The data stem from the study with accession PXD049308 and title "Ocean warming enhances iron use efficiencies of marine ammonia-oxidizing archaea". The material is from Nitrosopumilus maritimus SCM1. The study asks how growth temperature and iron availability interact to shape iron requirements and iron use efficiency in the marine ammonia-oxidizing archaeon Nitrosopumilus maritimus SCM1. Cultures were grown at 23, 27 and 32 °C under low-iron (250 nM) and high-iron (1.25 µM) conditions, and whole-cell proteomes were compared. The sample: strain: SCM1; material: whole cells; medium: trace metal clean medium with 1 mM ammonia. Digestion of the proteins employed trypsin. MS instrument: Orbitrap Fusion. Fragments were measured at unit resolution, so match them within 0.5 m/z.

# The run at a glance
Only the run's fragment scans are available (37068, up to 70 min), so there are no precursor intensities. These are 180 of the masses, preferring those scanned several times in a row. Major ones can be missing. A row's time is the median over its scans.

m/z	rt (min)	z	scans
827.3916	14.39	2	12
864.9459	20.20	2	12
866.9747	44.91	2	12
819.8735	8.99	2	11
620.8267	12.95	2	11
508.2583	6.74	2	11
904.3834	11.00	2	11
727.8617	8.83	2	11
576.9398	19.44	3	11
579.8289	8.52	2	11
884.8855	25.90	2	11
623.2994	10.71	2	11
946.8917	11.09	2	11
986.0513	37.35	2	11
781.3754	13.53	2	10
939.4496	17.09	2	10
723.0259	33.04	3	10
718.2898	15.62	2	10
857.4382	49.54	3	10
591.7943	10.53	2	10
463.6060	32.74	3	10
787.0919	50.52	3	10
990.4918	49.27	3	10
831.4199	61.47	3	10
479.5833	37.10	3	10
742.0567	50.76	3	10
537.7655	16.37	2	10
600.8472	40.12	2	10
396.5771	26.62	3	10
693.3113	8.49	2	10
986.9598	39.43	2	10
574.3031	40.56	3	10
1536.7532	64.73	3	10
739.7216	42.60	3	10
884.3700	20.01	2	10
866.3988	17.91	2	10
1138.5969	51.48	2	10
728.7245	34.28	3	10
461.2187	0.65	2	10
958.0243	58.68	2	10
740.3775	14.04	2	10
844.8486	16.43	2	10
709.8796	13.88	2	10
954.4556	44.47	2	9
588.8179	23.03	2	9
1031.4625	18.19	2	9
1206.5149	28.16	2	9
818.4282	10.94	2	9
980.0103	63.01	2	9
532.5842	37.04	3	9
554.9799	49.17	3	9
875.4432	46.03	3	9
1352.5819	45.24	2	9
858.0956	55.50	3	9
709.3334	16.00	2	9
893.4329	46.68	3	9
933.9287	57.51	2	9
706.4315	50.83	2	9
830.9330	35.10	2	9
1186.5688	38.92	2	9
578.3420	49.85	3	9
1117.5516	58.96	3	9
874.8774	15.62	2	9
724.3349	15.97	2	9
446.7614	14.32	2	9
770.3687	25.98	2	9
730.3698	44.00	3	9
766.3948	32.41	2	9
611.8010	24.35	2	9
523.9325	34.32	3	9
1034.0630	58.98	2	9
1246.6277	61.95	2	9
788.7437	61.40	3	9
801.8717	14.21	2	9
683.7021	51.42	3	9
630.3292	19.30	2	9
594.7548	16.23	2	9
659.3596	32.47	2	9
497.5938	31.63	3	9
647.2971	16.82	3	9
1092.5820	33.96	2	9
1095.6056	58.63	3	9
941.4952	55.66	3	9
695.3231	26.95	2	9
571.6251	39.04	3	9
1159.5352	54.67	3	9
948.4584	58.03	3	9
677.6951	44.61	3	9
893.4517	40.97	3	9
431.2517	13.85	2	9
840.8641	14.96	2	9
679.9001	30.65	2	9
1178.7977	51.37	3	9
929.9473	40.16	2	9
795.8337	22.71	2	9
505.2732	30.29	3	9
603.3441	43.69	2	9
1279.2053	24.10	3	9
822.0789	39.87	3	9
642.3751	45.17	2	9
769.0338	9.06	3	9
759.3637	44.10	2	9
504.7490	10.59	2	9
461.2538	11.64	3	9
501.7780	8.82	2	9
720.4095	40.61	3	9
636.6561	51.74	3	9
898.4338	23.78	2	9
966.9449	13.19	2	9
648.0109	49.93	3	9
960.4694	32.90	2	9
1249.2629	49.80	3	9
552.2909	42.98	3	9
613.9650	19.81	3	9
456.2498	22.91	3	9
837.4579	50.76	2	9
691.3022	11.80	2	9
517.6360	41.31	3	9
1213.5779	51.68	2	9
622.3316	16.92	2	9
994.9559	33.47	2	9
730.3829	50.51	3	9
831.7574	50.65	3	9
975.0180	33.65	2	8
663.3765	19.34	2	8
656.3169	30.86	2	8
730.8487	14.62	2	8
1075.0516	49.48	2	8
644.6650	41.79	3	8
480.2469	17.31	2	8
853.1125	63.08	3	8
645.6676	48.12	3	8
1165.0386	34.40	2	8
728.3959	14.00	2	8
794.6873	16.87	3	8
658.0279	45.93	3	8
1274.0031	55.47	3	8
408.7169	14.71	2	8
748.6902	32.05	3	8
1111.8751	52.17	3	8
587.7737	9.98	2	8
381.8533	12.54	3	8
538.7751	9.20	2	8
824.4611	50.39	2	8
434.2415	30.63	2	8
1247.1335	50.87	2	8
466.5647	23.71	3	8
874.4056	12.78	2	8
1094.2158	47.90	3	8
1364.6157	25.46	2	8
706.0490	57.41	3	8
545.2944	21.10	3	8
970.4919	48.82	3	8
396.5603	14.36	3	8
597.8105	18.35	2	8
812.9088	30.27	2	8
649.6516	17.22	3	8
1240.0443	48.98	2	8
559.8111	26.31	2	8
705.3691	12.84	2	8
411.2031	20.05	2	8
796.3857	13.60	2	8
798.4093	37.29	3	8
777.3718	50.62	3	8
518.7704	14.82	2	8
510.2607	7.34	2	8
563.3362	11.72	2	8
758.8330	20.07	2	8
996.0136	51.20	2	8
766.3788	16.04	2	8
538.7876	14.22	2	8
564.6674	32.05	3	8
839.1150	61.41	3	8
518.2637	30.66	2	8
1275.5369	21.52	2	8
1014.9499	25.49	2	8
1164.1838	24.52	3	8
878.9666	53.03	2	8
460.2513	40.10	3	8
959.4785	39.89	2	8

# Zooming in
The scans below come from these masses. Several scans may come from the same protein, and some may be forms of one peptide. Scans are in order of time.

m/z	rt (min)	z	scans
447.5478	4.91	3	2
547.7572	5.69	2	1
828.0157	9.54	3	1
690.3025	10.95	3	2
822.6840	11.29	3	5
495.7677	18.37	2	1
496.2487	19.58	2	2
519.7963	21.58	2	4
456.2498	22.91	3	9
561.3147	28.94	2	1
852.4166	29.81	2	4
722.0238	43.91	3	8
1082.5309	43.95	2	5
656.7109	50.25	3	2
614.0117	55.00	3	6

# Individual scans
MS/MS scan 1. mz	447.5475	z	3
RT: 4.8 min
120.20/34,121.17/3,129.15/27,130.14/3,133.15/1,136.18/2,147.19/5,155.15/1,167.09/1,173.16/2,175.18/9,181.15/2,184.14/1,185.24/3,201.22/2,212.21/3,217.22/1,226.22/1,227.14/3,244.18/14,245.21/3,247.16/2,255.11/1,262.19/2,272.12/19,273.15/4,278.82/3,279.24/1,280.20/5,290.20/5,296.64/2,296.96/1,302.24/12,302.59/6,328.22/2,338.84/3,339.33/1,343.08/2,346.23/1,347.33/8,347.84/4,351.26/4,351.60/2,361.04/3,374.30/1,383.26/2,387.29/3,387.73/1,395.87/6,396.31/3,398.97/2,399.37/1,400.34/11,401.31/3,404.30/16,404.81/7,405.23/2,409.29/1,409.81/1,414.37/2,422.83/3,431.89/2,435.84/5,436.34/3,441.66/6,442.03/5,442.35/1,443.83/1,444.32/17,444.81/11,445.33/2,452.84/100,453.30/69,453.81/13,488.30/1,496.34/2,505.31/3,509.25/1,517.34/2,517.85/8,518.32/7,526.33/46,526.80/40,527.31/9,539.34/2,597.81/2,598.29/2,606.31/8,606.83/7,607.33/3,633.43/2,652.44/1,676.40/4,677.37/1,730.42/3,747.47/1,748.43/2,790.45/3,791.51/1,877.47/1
Ion assignments:
mz,ion
175.18,y1 +R
400.34,y3 +PQ
347.33,y5^2+ +HR
404.30,y6^2+ +N
452.84,y7^2+ +P
302.24,y7^3+
526.33,y8^2+ +F
606.31,y9^2+ +C(cam)
290.20,b2 +EC(cam)
272.12,b2-H2O
120.20,imm(F)
401.31,y3 M+1
Rank 1: EC(cam)FPNHRPQR [almost certain, 99%]

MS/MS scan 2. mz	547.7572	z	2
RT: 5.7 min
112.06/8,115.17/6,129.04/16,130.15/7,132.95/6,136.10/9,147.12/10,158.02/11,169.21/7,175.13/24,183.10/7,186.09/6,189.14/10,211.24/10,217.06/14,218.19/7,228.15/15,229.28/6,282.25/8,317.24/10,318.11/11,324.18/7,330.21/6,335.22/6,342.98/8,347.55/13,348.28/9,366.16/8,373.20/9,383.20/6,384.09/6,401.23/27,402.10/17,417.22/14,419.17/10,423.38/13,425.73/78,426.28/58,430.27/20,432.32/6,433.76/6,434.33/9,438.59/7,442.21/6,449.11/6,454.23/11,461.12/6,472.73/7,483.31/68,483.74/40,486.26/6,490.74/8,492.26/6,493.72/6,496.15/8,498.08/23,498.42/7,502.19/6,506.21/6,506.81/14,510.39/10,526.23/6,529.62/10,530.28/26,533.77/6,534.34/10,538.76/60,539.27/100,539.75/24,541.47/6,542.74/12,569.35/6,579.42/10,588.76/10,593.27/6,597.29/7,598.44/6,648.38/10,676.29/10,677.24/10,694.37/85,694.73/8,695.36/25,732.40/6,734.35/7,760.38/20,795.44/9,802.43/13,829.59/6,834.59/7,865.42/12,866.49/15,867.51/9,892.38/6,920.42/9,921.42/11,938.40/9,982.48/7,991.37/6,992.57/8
Ion assignments:
mz,ion
175.13,y1 +R
335.22,y2 +C(cam)
694.37,y5 +PVY
425.73,y6^2+ +R
483.31,y7^2+ +D
401.23,b3 +EDR
760.38,b6 +PVY
920.42,b7 +C(cam)
317.24,y2-H2O
318.11,y2-NH3
383.20,b3-H2O
384.09,b3-NH3
217.06,a2
373.20,a3
569.35,a5
732.40,a6
892.38,a7
538.76,prec-H2O^2+
136.10,imm(Y)
Rank 1: EDRPVYC(cam)R [almost certain, 99%]

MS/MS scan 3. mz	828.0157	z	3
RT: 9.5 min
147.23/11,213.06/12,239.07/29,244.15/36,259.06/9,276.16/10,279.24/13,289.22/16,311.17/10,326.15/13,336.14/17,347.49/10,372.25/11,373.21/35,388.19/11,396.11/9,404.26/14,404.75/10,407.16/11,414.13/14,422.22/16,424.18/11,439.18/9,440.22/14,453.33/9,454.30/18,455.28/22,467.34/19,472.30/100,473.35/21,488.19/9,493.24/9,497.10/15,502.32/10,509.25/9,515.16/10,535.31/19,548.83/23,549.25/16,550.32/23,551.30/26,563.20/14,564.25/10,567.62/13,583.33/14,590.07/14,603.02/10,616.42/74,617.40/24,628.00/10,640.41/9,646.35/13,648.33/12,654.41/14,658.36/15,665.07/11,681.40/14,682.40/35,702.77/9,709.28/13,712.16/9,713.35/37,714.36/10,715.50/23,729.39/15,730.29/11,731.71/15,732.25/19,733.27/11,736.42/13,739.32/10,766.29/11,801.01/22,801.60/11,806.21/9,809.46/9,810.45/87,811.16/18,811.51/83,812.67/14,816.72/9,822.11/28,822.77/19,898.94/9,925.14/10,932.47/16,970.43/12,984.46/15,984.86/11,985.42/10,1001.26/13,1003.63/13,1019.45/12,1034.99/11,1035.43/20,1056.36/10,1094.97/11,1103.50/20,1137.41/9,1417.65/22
Ion assignments:
mz,ion
147.23,y1 +K
244.15,y2 +P
372.25,y3 +K
616.42,y5 +PF
715.50,y6 +V
1003.63,y8 +C(cam)Q
984.46,y17^2+
1034.99,y18^2+ +T
1103.50,y19^2+ +H
414.13,b3 +EM(ox)H
515.16,b4 +T
424.18,b7^2+ +ATC(cam)
1019.45,b9 +GD
259.06,b2-H2O
396.11,b3-H2O
502.32,y4-NH3 or y8^2+
617.40,y5 M+1
Rank 1: EM(ox)HTATC(cam)GDC(cam)GNEC(cam)QVPFKPK [almost certain, 99%]

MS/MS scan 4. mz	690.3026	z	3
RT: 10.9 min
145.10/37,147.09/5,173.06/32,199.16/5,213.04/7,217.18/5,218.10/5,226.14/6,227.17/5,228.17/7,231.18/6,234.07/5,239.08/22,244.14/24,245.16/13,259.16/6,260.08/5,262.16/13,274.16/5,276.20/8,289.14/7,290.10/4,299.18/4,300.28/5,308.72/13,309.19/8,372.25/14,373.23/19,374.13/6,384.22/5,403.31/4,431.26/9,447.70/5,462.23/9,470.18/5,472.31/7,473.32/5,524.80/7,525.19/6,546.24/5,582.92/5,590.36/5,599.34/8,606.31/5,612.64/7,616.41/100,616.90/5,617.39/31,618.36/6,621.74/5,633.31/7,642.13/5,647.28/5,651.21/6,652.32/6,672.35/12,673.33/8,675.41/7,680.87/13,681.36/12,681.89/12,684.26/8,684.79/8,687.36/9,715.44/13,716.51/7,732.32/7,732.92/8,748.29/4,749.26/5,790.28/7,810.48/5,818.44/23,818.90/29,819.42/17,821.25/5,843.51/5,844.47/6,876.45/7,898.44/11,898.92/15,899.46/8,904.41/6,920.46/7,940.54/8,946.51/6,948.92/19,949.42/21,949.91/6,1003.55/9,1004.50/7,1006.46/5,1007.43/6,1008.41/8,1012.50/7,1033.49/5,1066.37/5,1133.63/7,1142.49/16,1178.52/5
Compared with scan 3, the neutral mass is about 413.14 Da lighter. The peaks in common include that scan's y1, y2, y3, y5, y6 and y8. Moved by the same mass: that scan's b9 to 606.31 (b6 here).
Ion assignments:
mz,ion
147.09,y1 +K
244.14,y2 +P
372.25,y3 +K
616.41,y5 +PF
308.72,y5^2+
715.44,y6 +V
843.51,y7 +Q
1003.55,y8 +C(cam)
732.32,y12^2+
818.44,y14^2+ +GD
898.44,y15^2+ +C(cam)
948.92,y16^2+ +T
173.06,b2 +TA
274.16,b3 +T
606.31,b6 +C(cam)GD
1066.37,b10
226.14,y2-H2O
145.10,a2
716.51,y6 M+1
Rank 1: TATC(cam)GDC(cam)GNEC(cam)QVPFKPK [almost certain, 99%]

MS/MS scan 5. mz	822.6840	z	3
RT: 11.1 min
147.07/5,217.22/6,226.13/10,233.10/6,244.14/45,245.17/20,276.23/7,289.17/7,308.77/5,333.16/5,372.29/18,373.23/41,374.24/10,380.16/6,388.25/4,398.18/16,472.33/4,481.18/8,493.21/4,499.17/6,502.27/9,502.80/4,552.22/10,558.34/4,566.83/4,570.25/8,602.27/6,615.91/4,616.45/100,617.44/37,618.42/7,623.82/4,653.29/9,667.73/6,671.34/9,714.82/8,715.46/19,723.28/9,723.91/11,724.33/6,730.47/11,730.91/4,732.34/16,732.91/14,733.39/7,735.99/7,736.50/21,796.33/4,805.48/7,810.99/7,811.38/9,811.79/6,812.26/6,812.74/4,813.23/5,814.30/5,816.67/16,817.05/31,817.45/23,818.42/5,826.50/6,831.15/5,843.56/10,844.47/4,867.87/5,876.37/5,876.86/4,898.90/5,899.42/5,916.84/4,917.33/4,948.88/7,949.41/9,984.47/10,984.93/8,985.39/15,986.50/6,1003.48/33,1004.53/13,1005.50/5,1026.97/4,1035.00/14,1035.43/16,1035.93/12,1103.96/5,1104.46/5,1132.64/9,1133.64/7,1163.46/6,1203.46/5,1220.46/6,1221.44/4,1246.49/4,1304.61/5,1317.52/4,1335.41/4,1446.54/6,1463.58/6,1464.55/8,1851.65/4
Relative to scan 3, the neutral mass is about 16.00 Da lighter. The peaks in common include scan 3's y1, y2, y3, y5, y6, y17^2+ and y18^2+. Shifted by that mass: that scan's b3 to 398.18, b4 to 499.17.
Ion assignments:
mz,ion
147.07,y1 +K
244.14,y2 +P
372.29,y3 +K
616.45,y5 +PF
308.77,y5^2+
715.46,y6 +V
843.56,y7 +Q
1132.64,y9 +EC(cam)
566.83,y9^2+
623.82,y10^2+ +N
948.88,y16^2+
984.47,y17^2+ +A
1035.43,y18^2+ +T
398.18,b3 +EMH
499.17,b4 +T
570.25,b5 +A
671.34,b6 +T
1163.46,b10
1220.46,b11 +G
667.73,b12^2+ +N
876.37,b15^2+ +EC(cam)Q
226.13,y2-H2O
826.50,y7-NH3
380.16,b3-H2O
481.18,b4-H2O
552.22,b5-H2O
653.29,b6-H2O
985.39,b9-H2O
916.84,b16-H2O^2+
233.10,a2
723.28,b13-H2O^2+ or y12-H2O^2+
732.34,y12^2+ or b13^2+
1003.48,y8 or b9
817.05,prec-H2O^3+
617.44,y5 M+1
844.47,y7 M+1
1133.64,y9 M+1
1221.44,b11 M+1
Rank 1: EMHTATC(cam)GDC(cam)GNEC(cam)QVPFKPK [almost certain, 99%]

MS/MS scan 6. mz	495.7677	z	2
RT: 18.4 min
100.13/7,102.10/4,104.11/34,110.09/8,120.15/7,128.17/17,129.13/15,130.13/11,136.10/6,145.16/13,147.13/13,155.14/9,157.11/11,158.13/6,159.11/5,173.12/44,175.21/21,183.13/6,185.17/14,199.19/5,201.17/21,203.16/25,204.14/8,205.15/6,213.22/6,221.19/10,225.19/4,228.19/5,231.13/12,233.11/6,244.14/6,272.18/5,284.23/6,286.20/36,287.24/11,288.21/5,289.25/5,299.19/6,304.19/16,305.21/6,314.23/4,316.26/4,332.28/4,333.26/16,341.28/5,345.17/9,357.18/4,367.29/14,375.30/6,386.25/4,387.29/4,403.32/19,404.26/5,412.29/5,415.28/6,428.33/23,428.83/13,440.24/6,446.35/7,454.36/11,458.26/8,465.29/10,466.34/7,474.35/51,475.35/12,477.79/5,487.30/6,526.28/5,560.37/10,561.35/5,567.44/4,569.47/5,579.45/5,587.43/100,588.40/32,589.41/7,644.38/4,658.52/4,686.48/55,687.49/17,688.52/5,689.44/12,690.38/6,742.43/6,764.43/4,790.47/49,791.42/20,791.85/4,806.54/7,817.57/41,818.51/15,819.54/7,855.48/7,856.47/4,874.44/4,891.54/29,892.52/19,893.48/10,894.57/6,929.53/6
Ion assignments:
mz,ion
147.13,y1 +K
333.26,y2 +W
446.35,y3 +L
560.37,y4 +N
689.44,y5 +E
345.17,y5^2+
790.47,y6 +T
891.54,y7 +T
201.17,b2 +VT
658.52,b6
316.26,y2-NH3
428.33,y3-H2O
874.44,y7-NH3
183.13,b2-H2O
284.23,b3-H2O
173.12,a2
690.38,y5 M+1
791.42,y6 M+1
892.52,y7 M+1
Rank 1: VTTENLWK [almost certain, 99%]

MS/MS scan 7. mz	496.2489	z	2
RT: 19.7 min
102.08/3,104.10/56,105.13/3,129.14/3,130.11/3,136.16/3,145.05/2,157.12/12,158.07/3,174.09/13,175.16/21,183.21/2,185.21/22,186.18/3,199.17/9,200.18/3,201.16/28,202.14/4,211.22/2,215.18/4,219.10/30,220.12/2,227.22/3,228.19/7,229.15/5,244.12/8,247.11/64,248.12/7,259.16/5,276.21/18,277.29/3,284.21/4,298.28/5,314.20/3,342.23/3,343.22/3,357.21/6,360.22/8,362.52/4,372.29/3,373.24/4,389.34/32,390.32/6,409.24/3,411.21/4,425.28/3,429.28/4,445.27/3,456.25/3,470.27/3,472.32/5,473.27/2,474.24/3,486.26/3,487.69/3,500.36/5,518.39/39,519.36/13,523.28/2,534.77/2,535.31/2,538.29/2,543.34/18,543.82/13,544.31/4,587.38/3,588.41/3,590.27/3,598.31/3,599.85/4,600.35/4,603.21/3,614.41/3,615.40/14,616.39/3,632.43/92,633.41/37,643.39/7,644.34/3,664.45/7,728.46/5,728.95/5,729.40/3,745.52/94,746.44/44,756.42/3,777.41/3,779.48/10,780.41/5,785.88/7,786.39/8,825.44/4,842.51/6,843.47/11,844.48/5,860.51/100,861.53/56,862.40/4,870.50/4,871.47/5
Ion assignments:
mz,ion
175.16,y1 +R
276.21,y2 +T
389.34,y3 +I
518.39,y4 +E
632.43,y5 +N
745.52,y6 +L
860.51,y7 +D
247.11,b2 +MD
360.22,b3 +L
474.24,b4 +N
603.21,b5 +E
157.12,y1-H2O
259.16,y2-NH3
372.29,y3-NH3
500.36,y4-H2O
614.41,y5-H2O
615.40,y5-NH3
728.46,y6-NH3
842.51,y7-H2O
843.47,y7-NH3
342.23,b3-H2O
456.25,b4-H2O
219.10,a2
390.32,y3 M+1
519.36,y4 M+1
616.39,y5-NH3 M+1
633.41,y5 M+1
746.44,y6 M+1
844.48,y7-NH3 M+1
861.53,y7 M+1
Rank 1: MDLNEITR [almost certain, 99%]

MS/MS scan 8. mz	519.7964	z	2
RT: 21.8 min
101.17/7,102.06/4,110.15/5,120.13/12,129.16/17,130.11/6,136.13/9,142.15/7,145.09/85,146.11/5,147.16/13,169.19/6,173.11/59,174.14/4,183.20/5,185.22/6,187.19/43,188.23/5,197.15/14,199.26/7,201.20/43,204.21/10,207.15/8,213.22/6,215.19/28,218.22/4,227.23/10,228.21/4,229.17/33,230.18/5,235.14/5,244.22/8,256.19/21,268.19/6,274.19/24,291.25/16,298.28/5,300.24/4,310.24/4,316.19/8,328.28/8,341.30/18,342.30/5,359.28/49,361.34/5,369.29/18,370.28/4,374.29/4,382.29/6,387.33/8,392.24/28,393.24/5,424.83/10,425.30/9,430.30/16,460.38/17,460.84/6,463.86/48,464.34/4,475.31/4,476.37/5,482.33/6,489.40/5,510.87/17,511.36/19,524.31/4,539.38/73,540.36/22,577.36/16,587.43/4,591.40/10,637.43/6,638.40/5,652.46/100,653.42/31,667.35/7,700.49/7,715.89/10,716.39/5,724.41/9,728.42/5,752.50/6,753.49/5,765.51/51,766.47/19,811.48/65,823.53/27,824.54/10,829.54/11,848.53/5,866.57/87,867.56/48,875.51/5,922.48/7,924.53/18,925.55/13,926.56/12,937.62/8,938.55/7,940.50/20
Ion assignments:
mz,ion
147.16,y1 +K
204.21,y2 +G
291.25,y3 +S
392.24,y4 +T
539.38,y5 +F
652.46,y6 +I
765.51,y7 +L
866.57,y8 +T
937.62,y9 +A
173.11,b2 +TA
274.19,b3 +T
387.33,b4 +L
129.16,y1-H2O
187.19,y2-NH3
848.53,y8-H2O
256.19,b3-H2O
369.29,b4-H2O
482.33,b5-H2O
145.09,a2
359.28,a4
510.87,prec-H2O^2+
120.13,imm(F)
393.24,y4 M+1
540.36,y5 M+1
653.42,y6 M+1
766.47,y7 M+1
867.56,y8 M+1
Rank 1: TATLIFTSGK [almost certain, 99%]

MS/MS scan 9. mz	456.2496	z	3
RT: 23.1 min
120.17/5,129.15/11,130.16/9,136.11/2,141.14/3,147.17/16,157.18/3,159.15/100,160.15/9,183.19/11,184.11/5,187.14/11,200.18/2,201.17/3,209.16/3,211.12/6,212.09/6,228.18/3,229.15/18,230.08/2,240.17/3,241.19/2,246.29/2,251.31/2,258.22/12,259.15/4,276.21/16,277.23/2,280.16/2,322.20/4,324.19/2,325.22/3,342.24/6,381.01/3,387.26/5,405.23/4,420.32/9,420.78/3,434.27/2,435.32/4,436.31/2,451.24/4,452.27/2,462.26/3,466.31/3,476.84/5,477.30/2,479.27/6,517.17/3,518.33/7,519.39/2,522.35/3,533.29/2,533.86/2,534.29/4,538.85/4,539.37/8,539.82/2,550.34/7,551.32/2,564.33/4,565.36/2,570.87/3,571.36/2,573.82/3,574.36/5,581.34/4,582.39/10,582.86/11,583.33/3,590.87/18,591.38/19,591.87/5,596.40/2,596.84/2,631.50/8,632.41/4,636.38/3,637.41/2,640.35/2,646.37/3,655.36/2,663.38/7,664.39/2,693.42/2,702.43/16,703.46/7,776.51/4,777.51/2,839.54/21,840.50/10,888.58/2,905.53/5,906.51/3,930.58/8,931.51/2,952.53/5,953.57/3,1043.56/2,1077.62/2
Ion assignments:
mz,ion
147.17,y1 +K
276.21,y2 +E
405.23,y3 +E
518.33,y4 +L
702.43,y6 +AL
839.54,y7 +H
420.32,y7^2+
952.53,y8 +L
476.84,y8^2+
533.86,y9^2+ +N
590.87,y10^2+ +N
187.14,b2 +SV
129.15,y1-H2O
258.22,y2-H2O
159.15,a2
519.39,y4 M+1
703.46,y6 M+1
840.50,y7 M+1
953.57,y8 M+1
Rank 1: SVNNLHALLEEK [almost certain, 99%]

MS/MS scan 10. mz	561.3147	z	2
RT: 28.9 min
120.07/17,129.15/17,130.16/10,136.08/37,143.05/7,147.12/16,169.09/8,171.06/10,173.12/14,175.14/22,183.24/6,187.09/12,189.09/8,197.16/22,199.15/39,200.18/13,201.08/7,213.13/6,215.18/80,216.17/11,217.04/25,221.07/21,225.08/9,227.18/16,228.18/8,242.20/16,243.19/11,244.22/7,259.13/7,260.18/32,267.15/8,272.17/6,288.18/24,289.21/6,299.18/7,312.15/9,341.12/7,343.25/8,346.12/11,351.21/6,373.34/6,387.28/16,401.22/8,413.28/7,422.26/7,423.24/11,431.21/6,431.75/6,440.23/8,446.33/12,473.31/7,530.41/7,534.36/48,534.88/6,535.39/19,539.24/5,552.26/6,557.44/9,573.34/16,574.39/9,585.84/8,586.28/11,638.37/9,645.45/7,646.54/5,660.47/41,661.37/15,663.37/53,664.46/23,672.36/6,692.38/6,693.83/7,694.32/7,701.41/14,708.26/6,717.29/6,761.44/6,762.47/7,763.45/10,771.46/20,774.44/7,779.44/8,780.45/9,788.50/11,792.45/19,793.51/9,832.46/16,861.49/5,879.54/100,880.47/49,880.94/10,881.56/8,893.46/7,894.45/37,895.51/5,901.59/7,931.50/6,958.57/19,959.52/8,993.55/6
Ion assignments:
mz,ion
147.12,y1 +K
260.18,y2 +I
446.33,y4 +AD
660.47,y6 +TI
788.50,y7 +Q
901.59,y8 +L
958.57,y9 +G
221.07,b2 +YG
129.15,y1-H2O
242.20,y2-H2O
771.46,y7-NH3
661.37,y6 M+1
959.52,y9 M+1
Rank 1: YGLQTIADIK [highly likely, 90%]

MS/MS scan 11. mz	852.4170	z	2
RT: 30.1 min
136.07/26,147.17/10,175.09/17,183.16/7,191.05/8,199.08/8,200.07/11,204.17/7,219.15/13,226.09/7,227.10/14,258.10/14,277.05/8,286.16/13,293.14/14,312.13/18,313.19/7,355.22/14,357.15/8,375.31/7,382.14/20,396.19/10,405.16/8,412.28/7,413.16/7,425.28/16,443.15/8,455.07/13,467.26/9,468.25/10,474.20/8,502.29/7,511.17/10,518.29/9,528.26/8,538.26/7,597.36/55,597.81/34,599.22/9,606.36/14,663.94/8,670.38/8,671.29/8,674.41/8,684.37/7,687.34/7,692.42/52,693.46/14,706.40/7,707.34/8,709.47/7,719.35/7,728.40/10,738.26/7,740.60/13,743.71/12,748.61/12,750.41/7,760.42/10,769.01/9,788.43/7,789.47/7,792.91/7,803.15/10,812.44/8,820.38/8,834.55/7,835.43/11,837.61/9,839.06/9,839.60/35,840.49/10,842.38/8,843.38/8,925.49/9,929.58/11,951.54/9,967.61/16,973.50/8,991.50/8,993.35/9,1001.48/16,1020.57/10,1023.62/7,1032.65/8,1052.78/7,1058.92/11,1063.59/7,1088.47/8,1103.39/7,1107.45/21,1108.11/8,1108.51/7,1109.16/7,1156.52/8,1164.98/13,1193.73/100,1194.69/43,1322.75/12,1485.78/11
Ion assignments:
mz,ion
175.09,y1 +R
312.13,y2 +H
425.28,y3 +I
538.26,y4 +L
692.42,y6 +PG
839.60,y7 +F
967.61,y8 +Q
1193.73,y10 +PE
597.36,y10^2+
1322.75,y11 +E
1485.78,y12 +Y
219.15,b2 +SM
382.14,b3 +Y
511.17,b4 +E
674.41,y6-H2O
719.35,b6-H2O
191.05,a2
136.07,imm(Y)
693.46,y6 M+1
840.49,y7 M+1
1194.69,y10 M+1
Rank 1: SMYEPEQFPGLIHR [almost certain, 99%]

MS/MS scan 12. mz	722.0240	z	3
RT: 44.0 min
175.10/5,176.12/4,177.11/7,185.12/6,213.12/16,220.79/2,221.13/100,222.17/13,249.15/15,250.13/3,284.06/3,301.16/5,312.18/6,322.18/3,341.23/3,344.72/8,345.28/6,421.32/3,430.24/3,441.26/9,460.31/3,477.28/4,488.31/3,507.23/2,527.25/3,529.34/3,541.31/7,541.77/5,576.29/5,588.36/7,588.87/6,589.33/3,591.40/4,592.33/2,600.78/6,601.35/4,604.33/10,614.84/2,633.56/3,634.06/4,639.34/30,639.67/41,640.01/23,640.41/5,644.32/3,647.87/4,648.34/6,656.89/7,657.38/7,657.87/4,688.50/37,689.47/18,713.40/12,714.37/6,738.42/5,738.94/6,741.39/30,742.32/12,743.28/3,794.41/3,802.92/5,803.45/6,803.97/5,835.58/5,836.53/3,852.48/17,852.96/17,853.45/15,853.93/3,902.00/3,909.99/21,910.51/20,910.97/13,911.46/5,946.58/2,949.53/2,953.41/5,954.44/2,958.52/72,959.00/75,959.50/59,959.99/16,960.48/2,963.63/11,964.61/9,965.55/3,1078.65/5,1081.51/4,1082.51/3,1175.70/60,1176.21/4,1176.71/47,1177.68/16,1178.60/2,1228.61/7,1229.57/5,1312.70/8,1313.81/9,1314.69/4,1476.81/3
Ion assignments:
mz,ion
175.10,y1 +R
322.18,y2 +F
421.32,y3 +V
591.40,y5 +GL
688.50,y6 +P
344.72,y6^2+
835.58,y7 +F
963.63,y8 +Q
1078.65,y9 +D
1175.70,y10 +P
588.36,y10^2+
1312.70,y11 +H
738.42,y12^2+ +Y
802.92,y13^2+ +E
909.99,y15^2+ +DV
958.52,y16^2+ +P
639.67,y16^3+
249.15,b2 +TF
1476.81,b12
946.58,y8-NH3
221.13,a2
852.48,b7 or y14^2+
836.53,y7 M+1
1313.81,y11 M+1
Rank 1: TFPDVEYHPDQFPGLVFR [almost certain, 99%]

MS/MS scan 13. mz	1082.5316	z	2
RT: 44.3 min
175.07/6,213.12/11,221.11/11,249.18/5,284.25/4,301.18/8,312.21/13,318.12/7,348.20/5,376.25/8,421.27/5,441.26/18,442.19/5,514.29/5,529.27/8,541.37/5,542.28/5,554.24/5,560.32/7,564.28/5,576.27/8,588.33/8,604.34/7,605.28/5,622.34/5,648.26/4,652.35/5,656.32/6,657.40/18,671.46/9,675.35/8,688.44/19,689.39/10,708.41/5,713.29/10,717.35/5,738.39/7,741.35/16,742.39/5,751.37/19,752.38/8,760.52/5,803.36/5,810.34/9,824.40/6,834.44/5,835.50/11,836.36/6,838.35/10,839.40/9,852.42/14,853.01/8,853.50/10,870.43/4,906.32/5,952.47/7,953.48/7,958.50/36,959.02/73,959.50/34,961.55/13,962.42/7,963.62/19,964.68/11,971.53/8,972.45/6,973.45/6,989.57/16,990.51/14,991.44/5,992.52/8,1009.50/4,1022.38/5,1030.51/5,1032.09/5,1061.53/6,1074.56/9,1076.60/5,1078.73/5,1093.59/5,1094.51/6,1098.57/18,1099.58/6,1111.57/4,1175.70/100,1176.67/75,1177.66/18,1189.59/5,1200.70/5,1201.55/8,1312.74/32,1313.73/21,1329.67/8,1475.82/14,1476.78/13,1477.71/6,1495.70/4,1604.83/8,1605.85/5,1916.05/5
Same neutral mass as scan 12, in a different charge state and at about the same time. Recurring here: that scan's y6, y7, y8, y9, y10, y10^2+, y11 and y16^2+.
Ion assignments:
mz,ion
175.07,y1 +R
421.27,y3 +VF
688.44,y6 +PGL
835.50,y7 +F
963.62,y8 +Q
1078.73,y9 +D
1175.70,y10 +P
588.33,y10^2+
1312.74,y11 +H
1475.82,y12 +Y
1604.83,y13 +E
1916.05,y16 +PDV
958.50,y16^2+
1032.09,y17^2+ +F
249.18,b2 +TF
560.32,b5 +PDV
689.39,b6 +E
852.42,b7 +Y
989.57,b8 +H
1201.55,b10 +PD
1329.67,b11 +Q
1061.53,y9-NH3
542.28,b5-H2O
834.44,b7-H2O
971.53,b8-H2O
221.11,a2
824.40,a7
961.55,a8
671.46,y6-NH3 or b6-H2O
836.36,y7 M+1
964.68,y8 M+1
1176.67,y10 M+1
1313.73,y11 M+1
1605.85,y13 M+1
Rank 1: TFPDVEYHPDQFPGLVFR [almost certain, 99%]

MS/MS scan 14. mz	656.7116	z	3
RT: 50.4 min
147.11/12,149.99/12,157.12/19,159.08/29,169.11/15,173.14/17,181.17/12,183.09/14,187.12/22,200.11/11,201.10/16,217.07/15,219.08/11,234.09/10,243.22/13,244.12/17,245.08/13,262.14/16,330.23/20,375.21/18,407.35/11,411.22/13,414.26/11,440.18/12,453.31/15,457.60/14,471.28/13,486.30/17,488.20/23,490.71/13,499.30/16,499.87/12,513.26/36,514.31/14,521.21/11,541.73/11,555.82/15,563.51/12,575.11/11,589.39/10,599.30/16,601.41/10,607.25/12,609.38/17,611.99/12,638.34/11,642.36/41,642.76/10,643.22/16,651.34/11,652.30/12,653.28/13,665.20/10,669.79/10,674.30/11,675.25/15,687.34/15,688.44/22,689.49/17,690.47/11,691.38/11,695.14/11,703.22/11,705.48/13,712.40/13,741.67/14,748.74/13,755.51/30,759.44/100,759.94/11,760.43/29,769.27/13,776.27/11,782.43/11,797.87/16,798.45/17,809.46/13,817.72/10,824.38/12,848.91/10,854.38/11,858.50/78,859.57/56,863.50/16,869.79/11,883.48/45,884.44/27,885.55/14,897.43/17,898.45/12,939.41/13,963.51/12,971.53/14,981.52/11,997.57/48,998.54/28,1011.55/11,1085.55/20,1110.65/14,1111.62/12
Ion assignments:
mz,ion
147.11,y1 +K
488.20,y5
601.41,y6 +I
688.44,y7 +S
759.44,y8 +A
858.50,y9 +V
971.53,y10 +I
486.30,y10^2+
1085.55,y11 +N
244.12,b2 +KD
414.26,b4 +AV
513.26,b5 +V
642.36,b6 +E
755.51,b7 +I
883.48,b8 +Q
997.57,b9 +N
499.30,b9^2+
1110.65,b10 +I
555.82,b10^2+
187.12,y2-NH3
471.28,y5-NH3
514.31,b5 M+1
884.44,b8 M+1
998.54,b9 M+1
1111.62,b10 M+1
Rank 1: KDAVVEIQNIVASINLGGK [almost certain, 99%]

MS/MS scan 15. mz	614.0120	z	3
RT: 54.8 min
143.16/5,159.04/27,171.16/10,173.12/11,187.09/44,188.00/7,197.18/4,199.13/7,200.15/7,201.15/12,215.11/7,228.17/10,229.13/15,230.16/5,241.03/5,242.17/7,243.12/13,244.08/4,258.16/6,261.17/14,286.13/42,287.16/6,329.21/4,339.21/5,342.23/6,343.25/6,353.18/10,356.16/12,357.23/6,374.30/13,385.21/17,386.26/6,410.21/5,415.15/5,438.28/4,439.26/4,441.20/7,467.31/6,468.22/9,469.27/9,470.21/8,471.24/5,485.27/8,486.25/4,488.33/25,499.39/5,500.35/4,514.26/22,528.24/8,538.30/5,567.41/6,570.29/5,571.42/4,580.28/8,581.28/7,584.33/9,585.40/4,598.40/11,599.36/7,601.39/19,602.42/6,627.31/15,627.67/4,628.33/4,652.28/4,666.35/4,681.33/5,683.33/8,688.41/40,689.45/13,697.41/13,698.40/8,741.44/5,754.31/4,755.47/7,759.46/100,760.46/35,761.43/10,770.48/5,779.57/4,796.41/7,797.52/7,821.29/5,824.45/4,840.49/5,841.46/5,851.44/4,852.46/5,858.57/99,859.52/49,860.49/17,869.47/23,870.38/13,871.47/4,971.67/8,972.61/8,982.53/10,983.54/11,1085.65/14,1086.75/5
Compared with scan 14, this peptide measures about 128.10 Da lighter. The peaks in common include scan 14's y5, y6, y7, y8, y9, y10 and y11. Moved by the same mass: scan 14's b4 to 286.13 (b3 here), b5 to 385.21 (b4 here), b6 to 514.26 (b5 here), b7 to 627.31 (b6 here), b8 to 755.47 (b7 here).
Ion assignments:
mz,ion
261.17,y3 +GGK
374.30,y4 +L
488.33,y5 +N
601.39,y6 +I
688.41,y7 +S
759.46,y8 +A
858.57,y9 +V
971.67,y10 +I
1085.65,y11 +N
187.09,b2 +DA
286.13,b3 +V
385.21,b4 +V
514.26,b5 +E
627.31,b6 +I
755.47,b7 +Q
869.47,b8 +N
982.53,b9 +I
243.12,y3-H2O
356.16,y4-H2O
584.33,y6-NH3
741.44,y8-H2O
598.40,y12-H2O^2+
851.44,b8-H2O
852.46,b8-NH3
159.04,a2
258.16,a3
585.40,y6-NH3 M+1
602.42,y6 M+1
689.45,y7 M+1
760.46,y8 M+1
859.52,y9 M+1
870.38,b8 M+1
1086.75,y11 M+1
Rank 1: DAVVEIQNIVASINLGGK [almost certain, 99%]

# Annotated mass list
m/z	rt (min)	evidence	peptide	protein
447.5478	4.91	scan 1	EC(cam)FPNHRPQR	CxxC-x17-CxxC domain-containing protein (A9A410)
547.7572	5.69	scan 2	EDRPVYC(cam)R	CxxC-x17-CxxC domain-containing protein (A9A410)
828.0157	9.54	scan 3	EM(ox)HTATC(cam)GDC(cam)GNEC(cam)QVPFKPK	CxxC-x17-CxxC domain-containing protein (A9A410)
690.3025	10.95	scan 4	TATC(cam)GDC(cam)GNEC(cam)QVPFKPK	CxxC-x17-CxxC domain-containing protein (A9A410)
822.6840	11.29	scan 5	EMHTATC(cam)GDC(cam)GNEC(cam)QVPFKPK	CxxC-x17-CxxC domain-containing protein (A9A410)
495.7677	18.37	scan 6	VTTENLWK	Orotidine 5'-phosphate decarboxylase (A9A3Q2)
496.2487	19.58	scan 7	MDLNEITR	tbp
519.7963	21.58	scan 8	TATLIFTSGK	tbp
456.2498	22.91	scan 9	SVNNLHALLEEK	tbp
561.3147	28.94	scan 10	YGLQTIADIK	Orotidine 5'-phosphate decarboxylase (A9A3Q2)
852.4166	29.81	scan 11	SMYEPEQFPGLIHR	tbp
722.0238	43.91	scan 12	TFPDVEYHPDQFPGLVFR	tbp
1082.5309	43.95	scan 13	TFPDVEYHPDQFPGLVFR	tbp
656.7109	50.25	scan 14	KDAVVEIQNIVASINLGGK	tbp
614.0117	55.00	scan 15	DAVVEIQNIVASINLGGK	tbp

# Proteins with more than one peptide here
- Scans 1, 2, 3, 4 and 5: 4 peptides of CxxC-x17-CxxC domain-containing protein (Nmar_0298, A9A410). These scans cover residues 8-46 of its 102 residues.
- Scans 6 and 10: 2 peptides of Orotidine 5'-phosphate decarboxylase (Nmar_1418, A9A3Q2). These scans cover residues 74-83 and 93-100 of its 246 residues.
- Scans 7, 8, 9, 11, 12, 13, 14 and 15: 7 peptides of TATA-box-binding protein (tbp, A9A365). These scans cover residues 23-48, 54-63, 95-113, 126-139 and 169-180 of its 186 residues.